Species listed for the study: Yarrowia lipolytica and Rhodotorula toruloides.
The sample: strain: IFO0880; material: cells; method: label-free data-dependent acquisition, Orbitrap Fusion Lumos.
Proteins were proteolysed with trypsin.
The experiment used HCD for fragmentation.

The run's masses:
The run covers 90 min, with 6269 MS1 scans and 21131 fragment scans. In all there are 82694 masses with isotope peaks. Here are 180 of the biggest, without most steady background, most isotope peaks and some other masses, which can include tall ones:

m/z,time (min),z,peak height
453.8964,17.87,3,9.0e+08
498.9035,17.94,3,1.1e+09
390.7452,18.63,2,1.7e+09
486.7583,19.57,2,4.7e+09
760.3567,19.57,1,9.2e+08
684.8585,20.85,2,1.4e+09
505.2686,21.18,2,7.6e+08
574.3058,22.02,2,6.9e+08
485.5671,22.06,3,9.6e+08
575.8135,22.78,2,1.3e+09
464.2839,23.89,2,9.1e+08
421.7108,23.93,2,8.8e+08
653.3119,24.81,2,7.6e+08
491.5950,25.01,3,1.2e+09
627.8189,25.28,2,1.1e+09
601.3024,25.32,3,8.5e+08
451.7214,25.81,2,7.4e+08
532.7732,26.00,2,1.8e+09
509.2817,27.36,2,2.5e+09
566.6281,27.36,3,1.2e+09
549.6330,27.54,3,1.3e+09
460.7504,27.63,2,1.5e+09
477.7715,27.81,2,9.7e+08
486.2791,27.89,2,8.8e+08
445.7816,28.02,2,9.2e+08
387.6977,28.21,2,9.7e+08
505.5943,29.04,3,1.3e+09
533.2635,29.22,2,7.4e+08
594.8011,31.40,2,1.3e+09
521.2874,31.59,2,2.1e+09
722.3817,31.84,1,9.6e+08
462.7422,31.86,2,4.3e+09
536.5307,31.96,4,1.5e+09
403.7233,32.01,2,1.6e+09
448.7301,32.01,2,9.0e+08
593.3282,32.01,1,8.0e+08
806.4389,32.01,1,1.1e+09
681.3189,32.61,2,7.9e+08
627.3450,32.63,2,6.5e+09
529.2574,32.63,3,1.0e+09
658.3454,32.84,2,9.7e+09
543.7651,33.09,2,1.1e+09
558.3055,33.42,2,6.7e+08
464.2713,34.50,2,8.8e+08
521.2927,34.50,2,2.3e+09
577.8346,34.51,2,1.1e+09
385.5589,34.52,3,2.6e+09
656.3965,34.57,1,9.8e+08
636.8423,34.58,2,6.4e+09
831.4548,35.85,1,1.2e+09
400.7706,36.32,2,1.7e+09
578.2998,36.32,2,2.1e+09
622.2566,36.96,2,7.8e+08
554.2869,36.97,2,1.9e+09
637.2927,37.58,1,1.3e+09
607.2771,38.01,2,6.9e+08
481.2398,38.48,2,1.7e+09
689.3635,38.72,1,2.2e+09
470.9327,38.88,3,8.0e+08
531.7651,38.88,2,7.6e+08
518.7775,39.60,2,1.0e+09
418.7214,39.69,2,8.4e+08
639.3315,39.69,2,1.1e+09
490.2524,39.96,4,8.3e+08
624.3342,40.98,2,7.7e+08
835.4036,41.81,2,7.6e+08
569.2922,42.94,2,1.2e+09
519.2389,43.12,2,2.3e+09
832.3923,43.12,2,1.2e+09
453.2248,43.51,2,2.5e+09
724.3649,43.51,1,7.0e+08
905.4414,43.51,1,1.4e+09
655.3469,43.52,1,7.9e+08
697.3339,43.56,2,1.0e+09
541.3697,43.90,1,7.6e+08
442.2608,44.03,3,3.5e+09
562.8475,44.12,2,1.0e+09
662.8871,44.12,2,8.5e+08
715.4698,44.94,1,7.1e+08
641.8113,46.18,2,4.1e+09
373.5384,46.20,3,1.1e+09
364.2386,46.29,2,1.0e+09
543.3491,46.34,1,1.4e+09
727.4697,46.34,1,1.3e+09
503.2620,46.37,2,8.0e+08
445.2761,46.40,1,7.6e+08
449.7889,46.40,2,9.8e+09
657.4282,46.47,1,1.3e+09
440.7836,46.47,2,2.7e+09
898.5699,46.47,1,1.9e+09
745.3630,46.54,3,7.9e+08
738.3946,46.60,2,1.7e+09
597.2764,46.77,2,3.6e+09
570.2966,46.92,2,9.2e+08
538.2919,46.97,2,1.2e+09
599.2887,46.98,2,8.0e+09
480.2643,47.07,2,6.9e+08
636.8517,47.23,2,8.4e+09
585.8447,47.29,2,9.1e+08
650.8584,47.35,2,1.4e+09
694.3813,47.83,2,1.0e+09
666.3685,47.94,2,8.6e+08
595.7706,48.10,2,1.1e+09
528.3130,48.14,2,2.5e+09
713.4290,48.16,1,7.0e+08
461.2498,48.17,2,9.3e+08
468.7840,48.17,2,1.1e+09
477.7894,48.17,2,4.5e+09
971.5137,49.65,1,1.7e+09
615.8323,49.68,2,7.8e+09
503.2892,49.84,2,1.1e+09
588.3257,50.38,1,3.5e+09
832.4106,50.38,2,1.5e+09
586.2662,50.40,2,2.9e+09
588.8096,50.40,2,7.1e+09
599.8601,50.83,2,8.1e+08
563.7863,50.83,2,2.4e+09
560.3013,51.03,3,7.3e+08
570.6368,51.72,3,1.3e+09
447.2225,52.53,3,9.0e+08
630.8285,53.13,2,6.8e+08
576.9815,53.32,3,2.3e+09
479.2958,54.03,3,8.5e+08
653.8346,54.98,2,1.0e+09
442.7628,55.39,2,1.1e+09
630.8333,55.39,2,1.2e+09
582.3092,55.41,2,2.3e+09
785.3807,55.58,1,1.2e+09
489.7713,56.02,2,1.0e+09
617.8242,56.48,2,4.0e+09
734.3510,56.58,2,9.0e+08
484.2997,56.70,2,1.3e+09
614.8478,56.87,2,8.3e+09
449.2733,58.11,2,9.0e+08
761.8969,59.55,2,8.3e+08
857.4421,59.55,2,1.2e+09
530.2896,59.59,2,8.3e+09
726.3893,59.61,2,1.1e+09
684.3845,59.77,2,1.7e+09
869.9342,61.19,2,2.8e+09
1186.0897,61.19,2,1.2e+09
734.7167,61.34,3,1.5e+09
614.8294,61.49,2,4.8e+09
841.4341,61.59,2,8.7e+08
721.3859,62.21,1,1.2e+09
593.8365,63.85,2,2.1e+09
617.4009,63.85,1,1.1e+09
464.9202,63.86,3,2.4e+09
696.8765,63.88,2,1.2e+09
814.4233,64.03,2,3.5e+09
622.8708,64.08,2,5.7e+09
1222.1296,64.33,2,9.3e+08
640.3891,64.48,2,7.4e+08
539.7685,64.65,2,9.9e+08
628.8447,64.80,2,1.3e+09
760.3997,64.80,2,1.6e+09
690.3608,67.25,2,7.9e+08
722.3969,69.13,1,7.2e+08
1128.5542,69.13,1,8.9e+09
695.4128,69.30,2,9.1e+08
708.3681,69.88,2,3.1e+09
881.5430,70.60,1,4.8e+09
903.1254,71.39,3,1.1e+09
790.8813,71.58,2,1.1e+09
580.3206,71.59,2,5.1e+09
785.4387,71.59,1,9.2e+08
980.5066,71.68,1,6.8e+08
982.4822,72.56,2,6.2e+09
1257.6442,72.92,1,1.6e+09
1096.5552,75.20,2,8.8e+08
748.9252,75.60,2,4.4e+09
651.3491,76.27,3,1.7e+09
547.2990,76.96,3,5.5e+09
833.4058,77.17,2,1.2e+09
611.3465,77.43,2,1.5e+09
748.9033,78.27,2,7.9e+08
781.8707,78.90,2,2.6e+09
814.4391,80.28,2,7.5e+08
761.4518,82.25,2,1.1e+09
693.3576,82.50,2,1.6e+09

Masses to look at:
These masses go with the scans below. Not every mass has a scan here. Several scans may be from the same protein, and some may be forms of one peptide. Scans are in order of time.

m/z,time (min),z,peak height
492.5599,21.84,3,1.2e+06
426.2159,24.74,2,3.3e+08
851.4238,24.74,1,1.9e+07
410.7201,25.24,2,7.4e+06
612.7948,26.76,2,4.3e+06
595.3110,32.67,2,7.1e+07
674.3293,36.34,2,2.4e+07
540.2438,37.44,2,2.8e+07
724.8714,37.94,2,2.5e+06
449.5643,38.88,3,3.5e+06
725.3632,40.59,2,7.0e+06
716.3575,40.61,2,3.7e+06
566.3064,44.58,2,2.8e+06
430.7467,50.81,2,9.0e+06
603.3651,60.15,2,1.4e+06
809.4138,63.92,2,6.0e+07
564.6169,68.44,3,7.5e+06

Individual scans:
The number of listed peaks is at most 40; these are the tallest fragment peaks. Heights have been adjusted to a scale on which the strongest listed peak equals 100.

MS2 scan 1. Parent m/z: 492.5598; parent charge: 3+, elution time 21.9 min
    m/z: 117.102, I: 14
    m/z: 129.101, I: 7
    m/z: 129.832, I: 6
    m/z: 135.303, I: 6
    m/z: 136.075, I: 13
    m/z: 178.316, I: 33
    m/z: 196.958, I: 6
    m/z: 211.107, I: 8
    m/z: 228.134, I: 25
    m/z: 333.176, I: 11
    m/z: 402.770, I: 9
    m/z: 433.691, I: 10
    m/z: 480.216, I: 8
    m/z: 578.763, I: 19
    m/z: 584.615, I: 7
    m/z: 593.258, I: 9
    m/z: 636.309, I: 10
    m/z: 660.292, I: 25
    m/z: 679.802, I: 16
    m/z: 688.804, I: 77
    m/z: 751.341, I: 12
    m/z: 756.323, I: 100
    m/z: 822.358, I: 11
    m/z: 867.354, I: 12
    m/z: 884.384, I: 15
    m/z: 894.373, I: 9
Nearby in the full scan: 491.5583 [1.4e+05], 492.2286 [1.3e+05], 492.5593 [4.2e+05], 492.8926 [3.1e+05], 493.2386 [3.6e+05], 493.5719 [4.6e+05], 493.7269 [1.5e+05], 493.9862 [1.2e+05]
Peptide: no confident match

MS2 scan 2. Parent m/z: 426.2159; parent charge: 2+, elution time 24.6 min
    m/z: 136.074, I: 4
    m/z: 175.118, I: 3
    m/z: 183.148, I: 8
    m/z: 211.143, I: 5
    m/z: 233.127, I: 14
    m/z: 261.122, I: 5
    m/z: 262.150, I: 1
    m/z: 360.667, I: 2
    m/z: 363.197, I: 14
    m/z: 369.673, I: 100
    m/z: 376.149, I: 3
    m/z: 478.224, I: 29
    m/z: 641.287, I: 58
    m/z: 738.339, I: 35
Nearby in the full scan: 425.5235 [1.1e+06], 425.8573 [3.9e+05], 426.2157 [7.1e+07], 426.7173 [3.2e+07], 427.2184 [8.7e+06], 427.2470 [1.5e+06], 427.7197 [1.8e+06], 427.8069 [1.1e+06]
Peptide: LPYDTSR
Certainty: 99%
Other candidates: n/a
Ions assigned: y6 2+ at 369.673, y5 at 641.287, y6 at 738.339, y4 at 478.224, y3 at 363.197, internal PY-CO at 233.127, a2 at 183.148, b2 at 211.143, internal PY at 261.122, imm Y at 136.074, y1 at 175.118, internal PYD at 376.149, y6-H2O 2+ at 360.667, y2 at 262.150

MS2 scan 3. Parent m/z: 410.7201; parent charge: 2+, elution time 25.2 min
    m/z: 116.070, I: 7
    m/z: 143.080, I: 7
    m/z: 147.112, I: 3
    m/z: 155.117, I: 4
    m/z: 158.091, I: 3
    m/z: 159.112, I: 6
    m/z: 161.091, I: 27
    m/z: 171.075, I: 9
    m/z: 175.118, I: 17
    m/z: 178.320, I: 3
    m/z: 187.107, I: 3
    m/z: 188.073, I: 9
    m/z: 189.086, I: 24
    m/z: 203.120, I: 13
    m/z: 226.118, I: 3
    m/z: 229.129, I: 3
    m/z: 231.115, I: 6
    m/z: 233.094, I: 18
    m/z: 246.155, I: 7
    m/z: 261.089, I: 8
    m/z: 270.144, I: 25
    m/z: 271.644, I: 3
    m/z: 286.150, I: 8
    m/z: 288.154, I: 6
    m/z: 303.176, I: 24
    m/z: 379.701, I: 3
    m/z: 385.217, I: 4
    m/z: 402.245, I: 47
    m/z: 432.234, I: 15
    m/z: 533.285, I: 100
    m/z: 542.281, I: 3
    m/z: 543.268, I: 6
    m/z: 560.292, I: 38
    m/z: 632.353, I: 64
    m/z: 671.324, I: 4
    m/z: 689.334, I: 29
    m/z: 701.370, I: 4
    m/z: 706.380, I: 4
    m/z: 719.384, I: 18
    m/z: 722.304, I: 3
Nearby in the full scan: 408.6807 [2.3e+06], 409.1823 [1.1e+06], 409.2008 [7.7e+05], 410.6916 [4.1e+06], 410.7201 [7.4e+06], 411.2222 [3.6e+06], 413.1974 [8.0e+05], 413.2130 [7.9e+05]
Peptide: TSVMVGAR
Certainty: 99%
Other candidates: n/a
Ions assigned: y5 at 533.285, y6 at 632.353, y4 at 402.245, a2 at 161.091, b3-H2O at 270.144, y3 at 303.176, b2 at 189.086, y7 at 719.384, y1 at 175.118, internal VM-CO at 203.120, b2-H2O at 171.075, y3-NH3 at 286.150, y2 at 246.155, internal SV-CO at 159.112, b3 at 288.154, internal VM at 231.115, y4-NH3 at 385.217, y7-H2O at 701.370, y2-NH3 at 229.129, internal SV at 187.107, y1-NH3 at 158.091

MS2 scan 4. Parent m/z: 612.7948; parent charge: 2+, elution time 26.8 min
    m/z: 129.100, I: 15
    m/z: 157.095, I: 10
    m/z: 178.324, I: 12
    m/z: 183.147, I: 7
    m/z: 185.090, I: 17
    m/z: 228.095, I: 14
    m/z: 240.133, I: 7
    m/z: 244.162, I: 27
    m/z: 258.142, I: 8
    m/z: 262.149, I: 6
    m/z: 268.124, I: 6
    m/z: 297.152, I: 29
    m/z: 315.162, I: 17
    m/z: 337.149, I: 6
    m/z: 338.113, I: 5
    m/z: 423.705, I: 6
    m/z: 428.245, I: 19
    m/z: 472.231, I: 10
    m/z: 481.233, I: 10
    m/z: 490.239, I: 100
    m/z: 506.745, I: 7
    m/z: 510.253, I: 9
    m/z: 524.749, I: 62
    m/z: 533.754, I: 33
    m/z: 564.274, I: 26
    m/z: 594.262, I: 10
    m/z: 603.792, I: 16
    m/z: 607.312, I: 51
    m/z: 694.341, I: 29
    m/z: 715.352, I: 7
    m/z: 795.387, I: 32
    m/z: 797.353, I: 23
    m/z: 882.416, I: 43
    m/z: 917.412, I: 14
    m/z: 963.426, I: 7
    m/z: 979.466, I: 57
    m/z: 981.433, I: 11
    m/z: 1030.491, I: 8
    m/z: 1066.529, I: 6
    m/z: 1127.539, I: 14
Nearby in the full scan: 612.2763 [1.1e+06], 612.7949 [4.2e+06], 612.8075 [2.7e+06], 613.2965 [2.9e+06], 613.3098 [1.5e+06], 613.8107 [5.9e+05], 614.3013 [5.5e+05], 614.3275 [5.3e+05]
Peptide: ASSPSTSPTFSR
Certainty: 99%
Other candidates: n/a
Ions assigned: y9 2+ at 490.239, y10-H2O 2+ at 524.749, y9 at 979.466, y5 at 607.312, y8 at 882.416, y10 2+ at 533.754, y7 at 795.387, y6 at 694.341, internal SP at 185.090, b3-H2O at 228.095, internal SP-CO at 157.095, y9-H2O 2+ at 481.233, b10 at 963.426, y2 at 262.149

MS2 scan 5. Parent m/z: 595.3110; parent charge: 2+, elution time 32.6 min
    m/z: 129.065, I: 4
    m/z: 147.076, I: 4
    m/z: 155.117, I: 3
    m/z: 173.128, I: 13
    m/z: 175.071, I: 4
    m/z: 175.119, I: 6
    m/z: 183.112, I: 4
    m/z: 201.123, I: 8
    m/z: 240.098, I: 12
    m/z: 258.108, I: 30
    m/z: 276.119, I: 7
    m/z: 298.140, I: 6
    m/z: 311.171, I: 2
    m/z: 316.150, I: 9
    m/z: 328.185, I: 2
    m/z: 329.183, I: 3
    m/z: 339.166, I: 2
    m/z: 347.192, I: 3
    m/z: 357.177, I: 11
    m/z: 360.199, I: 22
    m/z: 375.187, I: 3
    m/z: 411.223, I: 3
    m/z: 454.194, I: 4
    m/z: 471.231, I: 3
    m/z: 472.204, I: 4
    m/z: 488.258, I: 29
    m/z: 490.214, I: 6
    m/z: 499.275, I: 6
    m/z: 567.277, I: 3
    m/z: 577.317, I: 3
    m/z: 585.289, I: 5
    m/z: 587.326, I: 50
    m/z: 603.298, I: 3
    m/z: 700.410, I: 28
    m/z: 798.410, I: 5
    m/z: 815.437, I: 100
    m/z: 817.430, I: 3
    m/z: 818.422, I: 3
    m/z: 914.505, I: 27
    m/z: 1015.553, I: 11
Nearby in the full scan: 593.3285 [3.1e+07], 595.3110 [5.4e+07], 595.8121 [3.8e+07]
Peptide: SSTVDIVQGQR
Certainty: 99%
Other candidates: n/a
Ions assigned: y7 at 815.437, y5 at 587.326, b3-H2O at 258.108, y4 at 488.258, y6 at 700.410, y8 at 914.505, y3 at 360.199, internal TV-CO at 173.128, y9 at 1015.553, b4-H2O at 357.177, internal TVD at 316.150, internal TV at 201.123, b3 at 276.119, y1 at 175.119, y9-H2O 2+ at 499.275, b5 at 490.214, internal TVD-H2O at 298.140, b6-H2O at 585.289, y7-NH3 at 798.410, b5-H2O at 472.204, a2 at 147.076, b2 at 175.071, internal TV-H2O at 183.112, b6 at 603.298, y4-NH3 at 471.231, b4 at 375.187, a4 at 347.192, internal VDI at 328.185

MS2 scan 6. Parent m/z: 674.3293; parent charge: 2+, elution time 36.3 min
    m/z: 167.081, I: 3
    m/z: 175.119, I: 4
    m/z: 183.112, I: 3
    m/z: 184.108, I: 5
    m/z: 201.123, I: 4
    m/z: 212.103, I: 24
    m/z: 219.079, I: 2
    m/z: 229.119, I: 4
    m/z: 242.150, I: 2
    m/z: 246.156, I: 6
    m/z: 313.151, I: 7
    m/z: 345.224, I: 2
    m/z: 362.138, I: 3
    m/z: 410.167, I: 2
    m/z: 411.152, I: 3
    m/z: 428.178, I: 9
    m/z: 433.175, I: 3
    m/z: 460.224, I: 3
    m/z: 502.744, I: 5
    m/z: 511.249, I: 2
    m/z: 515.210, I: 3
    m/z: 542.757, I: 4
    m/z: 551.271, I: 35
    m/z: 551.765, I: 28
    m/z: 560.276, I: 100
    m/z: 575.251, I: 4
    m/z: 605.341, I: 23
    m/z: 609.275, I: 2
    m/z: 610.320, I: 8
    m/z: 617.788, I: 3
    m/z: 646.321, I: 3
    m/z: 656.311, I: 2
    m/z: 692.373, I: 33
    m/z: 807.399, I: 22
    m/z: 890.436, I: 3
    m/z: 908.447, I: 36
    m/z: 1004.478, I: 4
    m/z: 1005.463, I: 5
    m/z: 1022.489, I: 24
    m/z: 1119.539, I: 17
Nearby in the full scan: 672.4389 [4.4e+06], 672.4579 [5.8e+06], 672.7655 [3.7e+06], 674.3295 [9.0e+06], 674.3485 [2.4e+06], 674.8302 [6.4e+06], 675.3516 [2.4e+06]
Peptide: LDPNTDSPYVAR
Certainty: 99%
Other candidates: n/a
Ions assigned: y10 2+ at 560.276, y8 at 908.447, y10-H2O 2+ at 551.271, y6 at 692.373, y10-NH3 2+ at 551.765, y9 at 1022.489, internal PN at 212.103, y5 at 605.341, y7 at 807.399, y10 at 1119.539, internal DPNT at 428.178, internal PNT at 313.151, y2 at 246.156, y9-NH3 at 1005.463, y9-H2O 2+ at 502.744, internal PN-CO at 184.108, y1 at 175.119, a2 at 201.123, b2 at 229.119, y9-H2O at 1004.478, internal PNTDS at 515.210, y11 2+ at 617.788, y8-H2O at 890.436, y11-NH3 2+ at 609.275, y3 at 345.224

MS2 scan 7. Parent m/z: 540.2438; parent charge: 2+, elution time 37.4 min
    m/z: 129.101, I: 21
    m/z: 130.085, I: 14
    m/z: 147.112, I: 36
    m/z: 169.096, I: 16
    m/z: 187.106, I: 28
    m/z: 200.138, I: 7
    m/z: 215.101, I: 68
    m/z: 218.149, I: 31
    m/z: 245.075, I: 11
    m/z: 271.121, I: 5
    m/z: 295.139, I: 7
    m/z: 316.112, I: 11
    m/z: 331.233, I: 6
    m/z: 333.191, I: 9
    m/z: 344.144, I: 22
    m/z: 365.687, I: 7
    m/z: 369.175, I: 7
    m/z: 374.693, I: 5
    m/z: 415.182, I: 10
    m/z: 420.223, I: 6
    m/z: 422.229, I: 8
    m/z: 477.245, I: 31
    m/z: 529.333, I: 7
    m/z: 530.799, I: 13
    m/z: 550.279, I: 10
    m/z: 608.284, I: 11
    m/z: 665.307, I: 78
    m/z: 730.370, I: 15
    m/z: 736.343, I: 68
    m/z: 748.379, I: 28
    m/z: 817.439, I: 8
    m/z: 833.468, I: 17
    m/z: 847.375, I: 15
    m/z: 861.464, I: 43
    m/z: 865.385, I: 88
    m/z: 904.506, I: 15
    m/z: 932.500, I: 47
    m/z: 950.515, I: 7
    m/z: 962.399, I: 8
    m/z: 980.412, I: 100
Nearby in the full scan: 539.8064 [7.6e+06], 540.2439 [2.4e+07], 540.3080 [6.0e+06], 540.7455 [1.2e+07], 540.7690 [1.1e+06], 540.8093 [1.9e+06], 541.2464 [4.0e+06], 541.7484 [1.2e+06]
Peptide: VDEAGMGSWK
Certainty: 99%
Other candidates: n/a
Ions assigned: y9 at 980.412, y8 at 865.385, y6 at 665.307, b2 at 215.101, y7 at 736.343, y1 at 147.112, y4 at 477.245, a2 at 187.106, b3 at 344.144, y1-H2O at 129.101, y8-H2O at 847.375, y1-NH3 at 130.085, internal DE at 245.075, internal DEA at 316.112, y5 at 608.284, b4 at 415.182, y2 at 333.191, y9-H2O at 962.399, y3 at 420.223
Likely interfering peptide: MRVYPTLAK, charge 2, m/z 539.81; its peaks: y2 at 218.149, y3 at 331.233, y5 at 529.333, b4 at 550.279, b6 at 748.379, b7 at 861.464, b8 at 932.500

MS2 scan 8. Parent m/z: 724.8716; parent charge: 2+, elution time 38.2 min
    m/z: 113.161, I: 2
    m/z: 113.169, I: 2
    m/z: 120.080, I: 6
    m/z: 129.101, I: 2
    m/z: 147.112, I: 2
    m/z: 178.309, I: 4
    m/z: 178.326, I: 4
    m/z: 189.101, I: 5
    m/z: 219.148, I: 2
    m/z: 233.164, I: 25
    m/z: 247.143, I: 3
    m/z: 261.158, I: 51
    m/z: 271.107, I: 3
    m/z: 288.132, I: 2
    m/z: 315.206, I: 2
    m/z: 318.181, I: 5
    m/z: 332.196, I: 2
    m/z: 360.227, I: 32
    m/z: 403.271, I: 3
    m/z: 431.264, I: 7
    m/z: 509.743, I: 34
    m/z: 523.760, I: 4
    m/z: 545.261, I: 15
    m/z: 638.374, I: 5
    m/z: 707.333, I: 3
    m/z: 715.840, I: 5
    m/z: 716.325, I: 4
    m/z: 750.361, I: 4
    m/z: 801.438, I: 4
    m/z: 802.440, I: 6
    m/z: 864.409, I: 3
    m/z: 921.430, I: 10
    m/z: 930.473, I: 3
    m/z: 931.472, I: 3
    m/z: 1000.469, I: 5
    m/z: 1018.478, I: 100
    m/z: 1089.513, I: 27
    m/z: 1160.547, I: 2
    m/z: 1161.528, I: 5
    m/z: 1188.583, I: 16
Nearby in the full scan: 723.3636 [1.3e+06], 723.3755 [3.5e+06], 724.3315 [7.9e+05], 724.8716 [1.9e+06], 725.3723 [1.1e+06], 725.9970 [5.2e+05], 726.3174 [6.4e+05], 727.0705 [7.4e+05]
Peptide: IFVAPGNGGTTTGEK
Certainty: 99%
Other candidates: n/a
Ions assigned: y11 at 1018.478, b2 at 261.158, y11 2+ at 509.743, b3 at 360.227, y12 at 1089.513, a2 at 233.164, y13 at 1188.583, y12 2+ at 545.261, y10 at 921.430, b4 at 431.264, imm F at 120.080, internal FVA at 318.181, y11-H2O at 1000.469, y8 at 750.361, a4 at 403.271, y9 at 864.409, internal FV at 247.143, y1 at 147.112, internal FV-CO at 219.148, y1-H2O at 129.101

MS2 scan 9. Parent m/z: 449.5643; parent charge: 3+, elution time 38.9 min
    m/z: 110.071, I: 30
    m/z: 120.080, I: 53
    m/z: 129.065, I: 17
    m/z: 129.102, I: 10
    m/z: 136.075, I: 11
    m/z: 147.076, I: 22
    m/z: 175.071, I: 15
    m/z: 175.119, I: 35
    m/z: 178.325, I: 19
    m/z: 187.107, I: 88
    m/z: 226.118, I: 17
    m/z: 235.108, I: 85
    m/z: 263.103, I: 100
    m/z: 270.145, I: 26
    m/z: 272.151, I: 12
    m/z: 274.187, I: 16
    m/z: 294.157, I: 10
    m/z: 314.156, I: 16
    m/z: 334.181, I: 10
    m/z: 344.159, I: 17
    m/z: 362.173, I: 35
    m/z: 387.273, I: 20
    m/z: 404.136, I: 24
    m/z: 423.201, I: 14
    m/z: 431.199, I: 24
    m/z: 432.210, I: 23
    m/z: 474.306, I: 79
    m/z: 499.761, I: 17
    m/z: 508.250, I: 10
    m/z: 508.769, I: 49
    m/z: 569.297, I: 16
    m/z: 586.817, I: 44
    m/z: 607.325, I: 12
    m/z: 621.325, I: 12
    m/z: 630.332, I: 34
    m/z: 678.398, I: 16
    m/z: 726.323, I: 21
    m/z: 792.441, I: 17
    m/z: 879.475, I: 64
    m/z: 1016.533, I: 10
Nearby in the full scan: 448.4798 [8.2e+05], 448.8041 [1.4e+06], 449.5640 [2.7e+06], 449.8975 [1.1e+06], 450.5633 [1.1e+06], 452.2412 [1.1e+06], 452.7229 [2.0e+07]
Peptide: SSGVHSNGFSLVR
Certainty: 99%
Other candidates: n/a
Ions assigned: internal FS at 235.108, y4 at 474.306, y8 at 879.475, imm F at 120.080, y9 2+ at 508.769, y11 2+ at 586.817, y1 at 175.119, y12 2+ at 630.332, imm H at 110.071, a2 at 147.076, b8 at 726.323, y3 at 387.273, y7 at 792.441, y9-H2O 2+ at 499.761, y2 at 274.187, y6 at 678.398, b2 at 175.071, y12-H2O 2+ at 621.325, internal GVH at 294.157, y9 at 1016.533

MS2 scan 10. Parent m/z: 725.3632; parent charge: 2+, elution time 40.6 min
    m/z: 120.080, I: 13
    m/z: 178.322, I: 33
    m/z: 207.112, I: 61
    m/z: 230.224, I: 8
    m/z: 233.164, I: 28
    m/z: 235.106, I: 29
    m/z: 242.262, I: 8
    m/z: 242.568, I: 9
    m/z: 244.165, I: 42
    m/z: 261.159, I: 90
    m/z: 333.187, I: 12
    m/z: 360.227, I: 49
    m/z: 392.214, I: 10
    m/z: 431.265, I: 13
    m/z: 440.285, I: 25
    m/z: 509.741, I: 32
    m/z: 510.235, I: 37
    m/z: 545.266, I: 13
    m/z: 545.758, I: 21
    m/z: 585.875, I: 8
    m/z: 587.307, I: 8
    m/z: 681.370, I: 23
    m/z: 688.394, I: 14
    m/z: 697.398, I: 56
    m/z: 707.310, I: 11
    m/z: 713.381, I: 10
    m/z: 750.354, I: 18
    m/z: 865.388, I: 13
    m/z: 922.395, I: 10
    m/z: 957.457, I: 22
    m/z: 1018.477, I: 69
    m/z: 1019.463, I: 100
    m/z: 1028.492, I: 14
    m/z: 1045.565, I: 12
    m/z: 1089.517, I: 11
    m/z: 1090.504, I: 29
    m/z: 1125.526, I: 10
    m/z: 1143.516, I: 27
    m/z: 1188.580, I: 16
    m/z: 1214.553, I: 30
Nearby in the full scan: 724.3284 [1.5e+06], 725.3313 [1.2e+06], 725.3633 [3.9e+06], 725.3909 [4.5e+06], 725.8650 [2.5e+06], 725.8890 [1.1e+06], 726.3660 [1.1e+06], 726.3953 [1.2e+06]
Relative to scan 8, this peptide measures about 0.98 Da heavier. Shared peaks include that scan's b2, b3, b4 and y8. Moved by the same mass, divided by the ion's charge: scan 8's y9 to 865.388, y11 to 1019.463, y11 2+ to 510.235, y12 to 1090.504, y12 2+ to 545.758.
Peptide: IFVAPGN[+0.9840]GGTTTGEK
Certainty: 90%
Other candidates: n/a
Ions assigned: y11 at 1019.463, b2 at 261.159, b3 at 360.227, y11 2+ at 510.235, y12 at 1090.504, a2 at 233.164, y12 2+ at 545.758, y8 at 750.354, y9 at 865.388, imm F at 120.080, b4 at 431.265

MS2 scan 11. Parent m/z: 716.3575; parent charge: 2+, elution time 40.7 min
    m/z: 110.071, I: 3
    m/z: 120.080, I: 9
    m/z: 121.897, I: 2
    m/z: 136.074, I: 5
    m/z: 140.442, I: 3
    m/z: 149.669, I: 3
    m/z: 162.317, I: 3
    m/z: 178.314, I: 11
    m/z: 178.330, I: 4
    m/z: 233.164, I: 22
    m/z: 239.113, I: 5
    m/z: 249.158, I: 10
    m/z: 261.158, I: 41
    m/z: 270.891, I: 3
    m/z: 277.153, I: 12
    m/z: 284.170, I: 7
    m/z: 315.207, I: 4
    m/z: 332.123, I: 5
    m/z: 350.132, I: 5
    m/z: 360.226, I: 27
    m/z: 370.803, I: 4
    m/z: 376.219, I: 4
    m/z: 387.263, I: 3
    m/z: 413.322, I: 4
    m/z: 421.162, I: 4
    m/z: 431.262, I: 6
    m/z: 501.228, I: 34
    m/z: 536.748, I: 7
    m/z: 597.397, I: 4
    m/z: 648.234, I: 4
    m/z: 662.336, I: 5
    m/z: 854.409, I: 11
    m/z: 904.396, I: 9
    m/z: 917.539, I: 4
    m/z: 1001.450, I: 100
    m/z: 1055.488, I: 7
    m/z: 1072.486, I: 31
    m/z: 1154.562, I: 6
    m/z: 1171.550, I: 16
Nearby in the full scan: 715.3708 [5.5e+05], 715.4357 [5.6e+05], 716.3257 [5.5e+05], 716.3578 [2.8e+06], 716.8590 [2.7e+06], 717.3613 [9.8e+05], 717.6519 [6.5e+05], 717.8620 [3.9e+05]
Peptide: IFVAPGN[-17.0265]GGTTTGEK
Certainty: 35%
Other candidates: n/a
Ions assigned: y11 at 1001.450, b2 at 261.158, y11 2+ at 501.228, y12 at 1072.486, b3 at 360.226, a2 at 233.164, y13 at 1171.550, y10 at 904.396, imm F at 120.080, y12 2+ at 536.748, b4 at 431.262

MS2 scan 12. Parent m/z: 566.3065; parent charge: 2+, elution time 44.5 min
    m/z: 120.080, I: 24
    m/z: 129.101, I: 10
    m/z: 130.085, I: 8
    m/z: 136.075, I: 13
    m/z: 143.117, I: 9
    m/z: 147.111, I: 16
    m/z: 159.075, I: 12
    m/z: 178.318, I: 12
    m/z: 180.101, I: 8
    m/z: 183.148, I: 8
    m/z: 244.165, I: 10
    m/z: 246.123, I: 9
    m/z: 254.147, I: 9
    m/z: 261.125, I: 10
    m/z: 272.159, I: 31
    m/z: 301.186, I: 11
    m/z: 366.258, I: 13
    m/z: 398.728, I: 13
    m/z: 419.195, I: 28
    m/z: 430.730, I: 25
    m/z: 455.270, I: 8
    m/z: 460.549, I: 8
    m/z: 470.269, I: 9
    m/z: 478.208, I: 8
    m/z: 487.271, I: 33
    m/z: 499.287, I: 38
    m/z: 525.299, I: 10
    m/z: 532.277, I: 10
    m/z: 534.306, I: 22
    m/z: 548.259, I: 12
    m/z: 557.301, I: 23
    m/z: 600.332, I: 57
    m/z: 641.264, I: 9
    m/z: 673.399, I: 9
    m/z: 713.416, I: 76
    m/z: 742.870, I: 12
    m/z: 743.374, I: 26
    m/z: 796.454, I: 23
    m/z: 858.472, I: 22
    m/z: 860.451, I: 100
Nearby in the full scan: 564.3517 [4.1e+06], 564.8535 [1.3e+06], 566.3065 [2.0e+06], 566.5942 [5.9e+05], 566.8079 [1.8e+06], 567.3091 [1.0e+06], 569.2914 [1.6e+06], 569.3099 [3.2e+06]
Peptide: TGIM[+15.9949]LTPTGPK
Certainty: 99%
Other candidates: n/a
Ions assigned: y8 at 860.451, y7 at 713.416, y6 at 600.332, y5 at 499.287, y9 2+ at 487.271, b3 at 272.159, b4 at 419.195, y8 2+ at 430.730, y8-CH4SO at 796.454, prec-H2O 2+ at 557.301, prec-CH4SO 2+ at 534.306, y1 at 147.111, y8-CH4SO 2+ at 398.728, b2 at 159.075, y3 at 301.186, y1-H2O at 129.101, y2 at 244.165, b5 at 532.277, internal IM[+15.9949] at 261.125, b3-H2O at 254.147, y1-NH3 at 130.085, y9-CH4SO 2+ at 455.270

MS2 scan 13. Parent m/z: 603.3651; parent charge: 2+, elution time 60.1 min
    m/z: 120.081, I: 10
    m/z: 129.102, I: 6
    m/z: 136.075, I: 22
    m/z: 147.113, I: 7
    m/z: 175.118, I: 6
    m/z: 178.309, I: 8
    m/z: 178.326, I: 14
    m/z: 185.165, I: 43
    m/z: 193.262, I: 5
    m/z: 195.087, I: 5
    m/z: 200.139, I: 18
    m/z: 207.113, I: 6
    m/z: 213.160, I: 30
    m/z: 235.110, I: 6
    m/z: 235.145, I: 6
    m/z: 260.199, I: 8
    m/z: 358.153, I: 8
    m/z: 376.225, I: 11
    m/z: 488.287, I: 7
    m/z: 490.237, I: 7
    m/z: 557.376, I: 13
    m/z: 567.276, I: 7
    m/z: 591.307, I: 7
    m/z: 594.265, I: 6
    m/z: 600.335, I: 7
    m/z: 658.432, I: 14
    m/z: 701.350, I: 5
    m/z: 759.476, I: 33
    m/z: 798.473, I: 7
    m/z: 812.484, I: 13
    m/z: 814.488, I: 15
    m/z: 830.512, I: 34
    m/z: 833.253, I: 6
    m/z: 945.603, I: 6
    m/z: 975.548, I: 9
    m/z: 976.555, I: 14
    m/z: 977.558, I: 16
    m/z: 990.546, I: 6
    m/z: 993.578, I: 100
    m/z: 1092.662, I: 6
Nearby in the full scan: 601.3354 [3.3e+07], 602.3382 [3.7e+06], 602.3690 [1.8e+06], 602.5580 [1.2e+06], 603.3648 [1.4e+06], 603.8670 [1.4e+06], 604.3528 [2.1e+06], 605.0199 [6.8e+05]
Peptide: IVYATTGIVLR
Certainty: 99%
Other candidates: n/a
Ions assigned: y9 at 993.578, a2 at 185.165, y8 at 830.512, y7 at 759.476, b2 at 213.160, imm Y at 136.075, y9-NH3 iso1 at 977.558, y6 at 658.432, y9-NH3 at 976.555, y5 at 557.376, b3 at 376.225, y9-H2O 2+ at 488.287, internal YA-CO at 207.113, y10 at 1092.662, internal YA at 235.110, y1 at 175.118

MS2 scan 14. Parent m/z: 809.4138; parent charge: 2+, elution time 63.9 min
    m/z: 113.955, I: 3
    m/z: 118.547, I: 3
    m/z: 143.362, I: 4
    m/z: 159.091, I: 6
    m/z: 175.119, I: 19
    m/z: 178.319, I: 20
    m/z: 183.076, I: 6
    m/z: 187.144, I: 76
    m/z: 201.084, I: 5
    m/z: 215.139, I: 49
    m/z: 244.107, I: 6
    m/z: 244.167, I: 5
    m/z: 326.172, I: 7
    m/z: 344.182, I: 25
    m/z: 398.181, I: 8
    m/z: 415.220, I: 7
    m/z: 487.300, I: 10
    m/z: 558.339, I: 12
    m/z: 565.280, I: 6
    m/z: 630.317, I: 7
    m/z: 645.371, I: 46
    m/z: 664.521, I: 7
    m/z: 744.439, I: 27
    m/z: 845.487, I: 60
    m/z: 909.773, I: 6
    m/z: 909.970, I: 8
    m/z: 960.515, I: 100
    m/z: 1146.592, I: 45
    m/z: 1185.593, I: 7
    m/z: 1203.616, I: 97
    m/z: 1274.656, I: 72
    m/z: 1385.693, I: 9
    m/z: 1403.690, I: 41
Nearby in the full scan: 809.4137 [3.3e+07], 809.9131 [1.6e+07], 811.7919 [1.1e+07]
Peptide: TLEAGWDTVSANVVR
Certainty: 99%
Other candidates: n/a
Ions assigned: y9 at 960.515, y11 at 1203.616, a2 at 187.144, y12 at 1274.656, y8 at 845.487, b2 at 215.139, y6 at 645.371, y10 at 1146.592, y13 at 1403.690, y7 at 744.439, b3 at 344.182, y1 at 175.119, y5 at 558.339, y4 at 487.300, y13-H2O at 1385.693, b3-H2O at 326.172, b4 at 415.220, internal GW at 244.107, imm W at 159.091

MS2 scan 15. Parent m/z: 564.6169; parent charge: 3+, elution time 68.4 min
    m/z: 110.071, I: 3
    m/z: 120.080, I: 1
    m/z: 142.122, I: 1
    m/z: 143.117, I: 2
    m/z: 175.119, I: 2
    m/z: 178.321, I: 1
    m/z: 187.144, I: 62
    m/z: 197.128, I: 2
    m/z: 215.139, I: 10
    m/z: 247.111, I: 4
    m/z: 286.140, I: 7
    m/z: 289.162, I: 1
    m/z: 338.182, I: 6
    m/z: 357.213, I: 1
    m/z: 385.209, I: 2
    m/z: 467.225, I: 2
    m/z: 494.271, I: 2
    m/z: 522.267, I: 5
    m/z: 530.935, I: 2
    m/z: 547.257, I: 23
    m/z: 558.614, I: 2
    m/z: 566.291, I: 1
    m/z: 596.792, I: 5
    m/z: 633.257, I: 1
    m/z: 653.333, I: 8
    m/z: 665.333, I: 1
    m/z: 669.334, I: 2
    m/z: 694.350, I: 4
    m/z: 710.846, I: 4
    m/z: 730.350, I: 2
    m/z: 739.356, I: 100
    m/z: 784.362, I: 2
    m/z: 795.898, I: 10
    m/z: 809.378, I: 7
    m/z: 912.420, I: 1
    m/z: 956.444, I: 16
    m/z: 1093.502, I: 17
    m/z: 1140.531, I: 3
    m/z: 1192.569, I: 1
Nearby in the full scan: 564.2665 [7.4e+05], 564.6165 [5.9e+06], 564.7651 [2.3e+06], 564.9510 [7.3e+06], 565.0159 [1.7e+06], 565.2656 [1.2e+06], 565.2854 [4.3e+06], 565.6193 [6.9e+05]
Peptide: TLGDLVHFDQVEYR
Certainty: 99%
Other candidates: n/a
Ions assigned: y12 2+ at 739.356, a2 at 187.144, y8 2+ at 547.257, y8 at 1093.502, y7 at 956.444, b2 at 215.139, y13 2+ at 795.898, y10 2+ at 653.333, internal LGD at 286.140, y6 at 809.378, y2 at 338.182, y9 2+ at 596.792, y11 2+ at 710.846, y5 at 694.350, imm H at 110.071, y12-H2O 2+ at 730.350, y3 at 467.225, y1 at 175.119, y13 3+ at 530.935, b2-H2O at 197.128, prec-H2O 3+ at 558.614, internal GDLV at 385.209, y9 at 1192.569, y4 at 566.291, imm F at 120.080

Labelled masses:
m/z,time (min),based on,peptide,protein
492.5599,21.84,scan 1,unknown,-
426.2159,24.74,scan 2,LPYDTSR,Aminoimidazole ribonucleotide synthetase (A0A0K3CDP7)
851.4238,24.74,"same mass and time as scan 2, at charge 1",LPYDTSR,Aminoimidazole ribonucleotide synthetase (A0A0K3CDP7)
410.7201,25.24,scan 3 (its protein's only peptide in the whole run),TSVMVGAR,BY PROTMAP: gi|472587780|gb|EMS25276.1| chromatin assembly factor 1 subunit A [Rhodosporidium toruloides NP11] gi|647398840|emb|CDR43074.1| RHTO0S07e07866g1_1 [Rhodosporidium toruloides] (A0A0K3CLD5) (rests on one peptide)
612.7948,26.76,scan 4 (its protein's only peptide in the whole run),ASSPSTSPTFSR,Uncharacterized protein (A0A0K3CC51) (rests on one peptide)
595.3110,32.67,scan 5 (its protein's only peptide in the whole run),SSTVDIVQGQR,RRM domain-containing protein (A0A0K3C8T3) (rests on one peptide)
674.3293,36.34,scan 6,LDPNTDSPYVAR,RNA helicase (A0A0K3CAT6)
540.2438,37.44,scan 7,VDEAGMGSWK,CLP1
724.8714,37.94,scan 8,IFVAPGNGGTTTGEK,Aminoimidazole ribonucleotide synthetase (A0A0K3CDP7)
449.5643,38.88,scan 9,SSGVHSNGFSLVR,Aminoimidazole ribonucleotide synthetase (A0A0K3CDP7)
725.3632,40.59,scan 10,IFVAPGN[+0.9840]GGTTTGEK,Aminoimidazole ribonucleotide synthetase (A0A0K3CDP7)
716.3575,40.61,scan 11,IFVAPGN[-17.0265]GGTTTGEK (only a guess),"Aminoimidazole ribonucleotide synthetase (A0A0K3CDP7), if the peptide is right"
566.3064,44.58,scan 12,TGIM[+15.9949]LTPTGPK,Aminoimidazole ribonucleotide synthetase (A0A0K3CDP7)
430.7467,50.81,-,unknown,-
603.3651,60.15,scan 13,IVYATTGIVLR,RNA helicase (A0A0K3CAT6)
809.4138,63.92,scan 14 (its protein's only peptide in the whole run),TLEAGWDTVSANVVR,Acyl-coenzyme A oxidase (A0A0K3CME7) (rests on one peptide)
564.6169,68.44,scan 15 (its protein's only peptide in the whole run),TLGDLVHFDQVEYR,BY PROTMAP: gi|472581008|gb|EMS18769.1| iron complex transport system ATP-binding protein [Rhodosporidium toruloides NP11] (A0A0K3CJI3) (rests on one peptide)

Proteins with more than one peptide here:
- Scans 2, 8, 9, 10 and 12: 4 peptides of Aminoimidazole ribonucleotide synthetase (FGENESH: predicted gene_5.449, A0A0K3CDP7). These scans cover residues 40-54, 284-294, 626-638 and 652-658 of its 796 residues. Scan 11 may belong here too.
- Scans 6 and 13: 2 peptides of RNA helicase (FGENESH: predicted gene_5.250, A0A0K3CAT6). These scans cover residues 793-803 and 895-906 of its 1525 residues.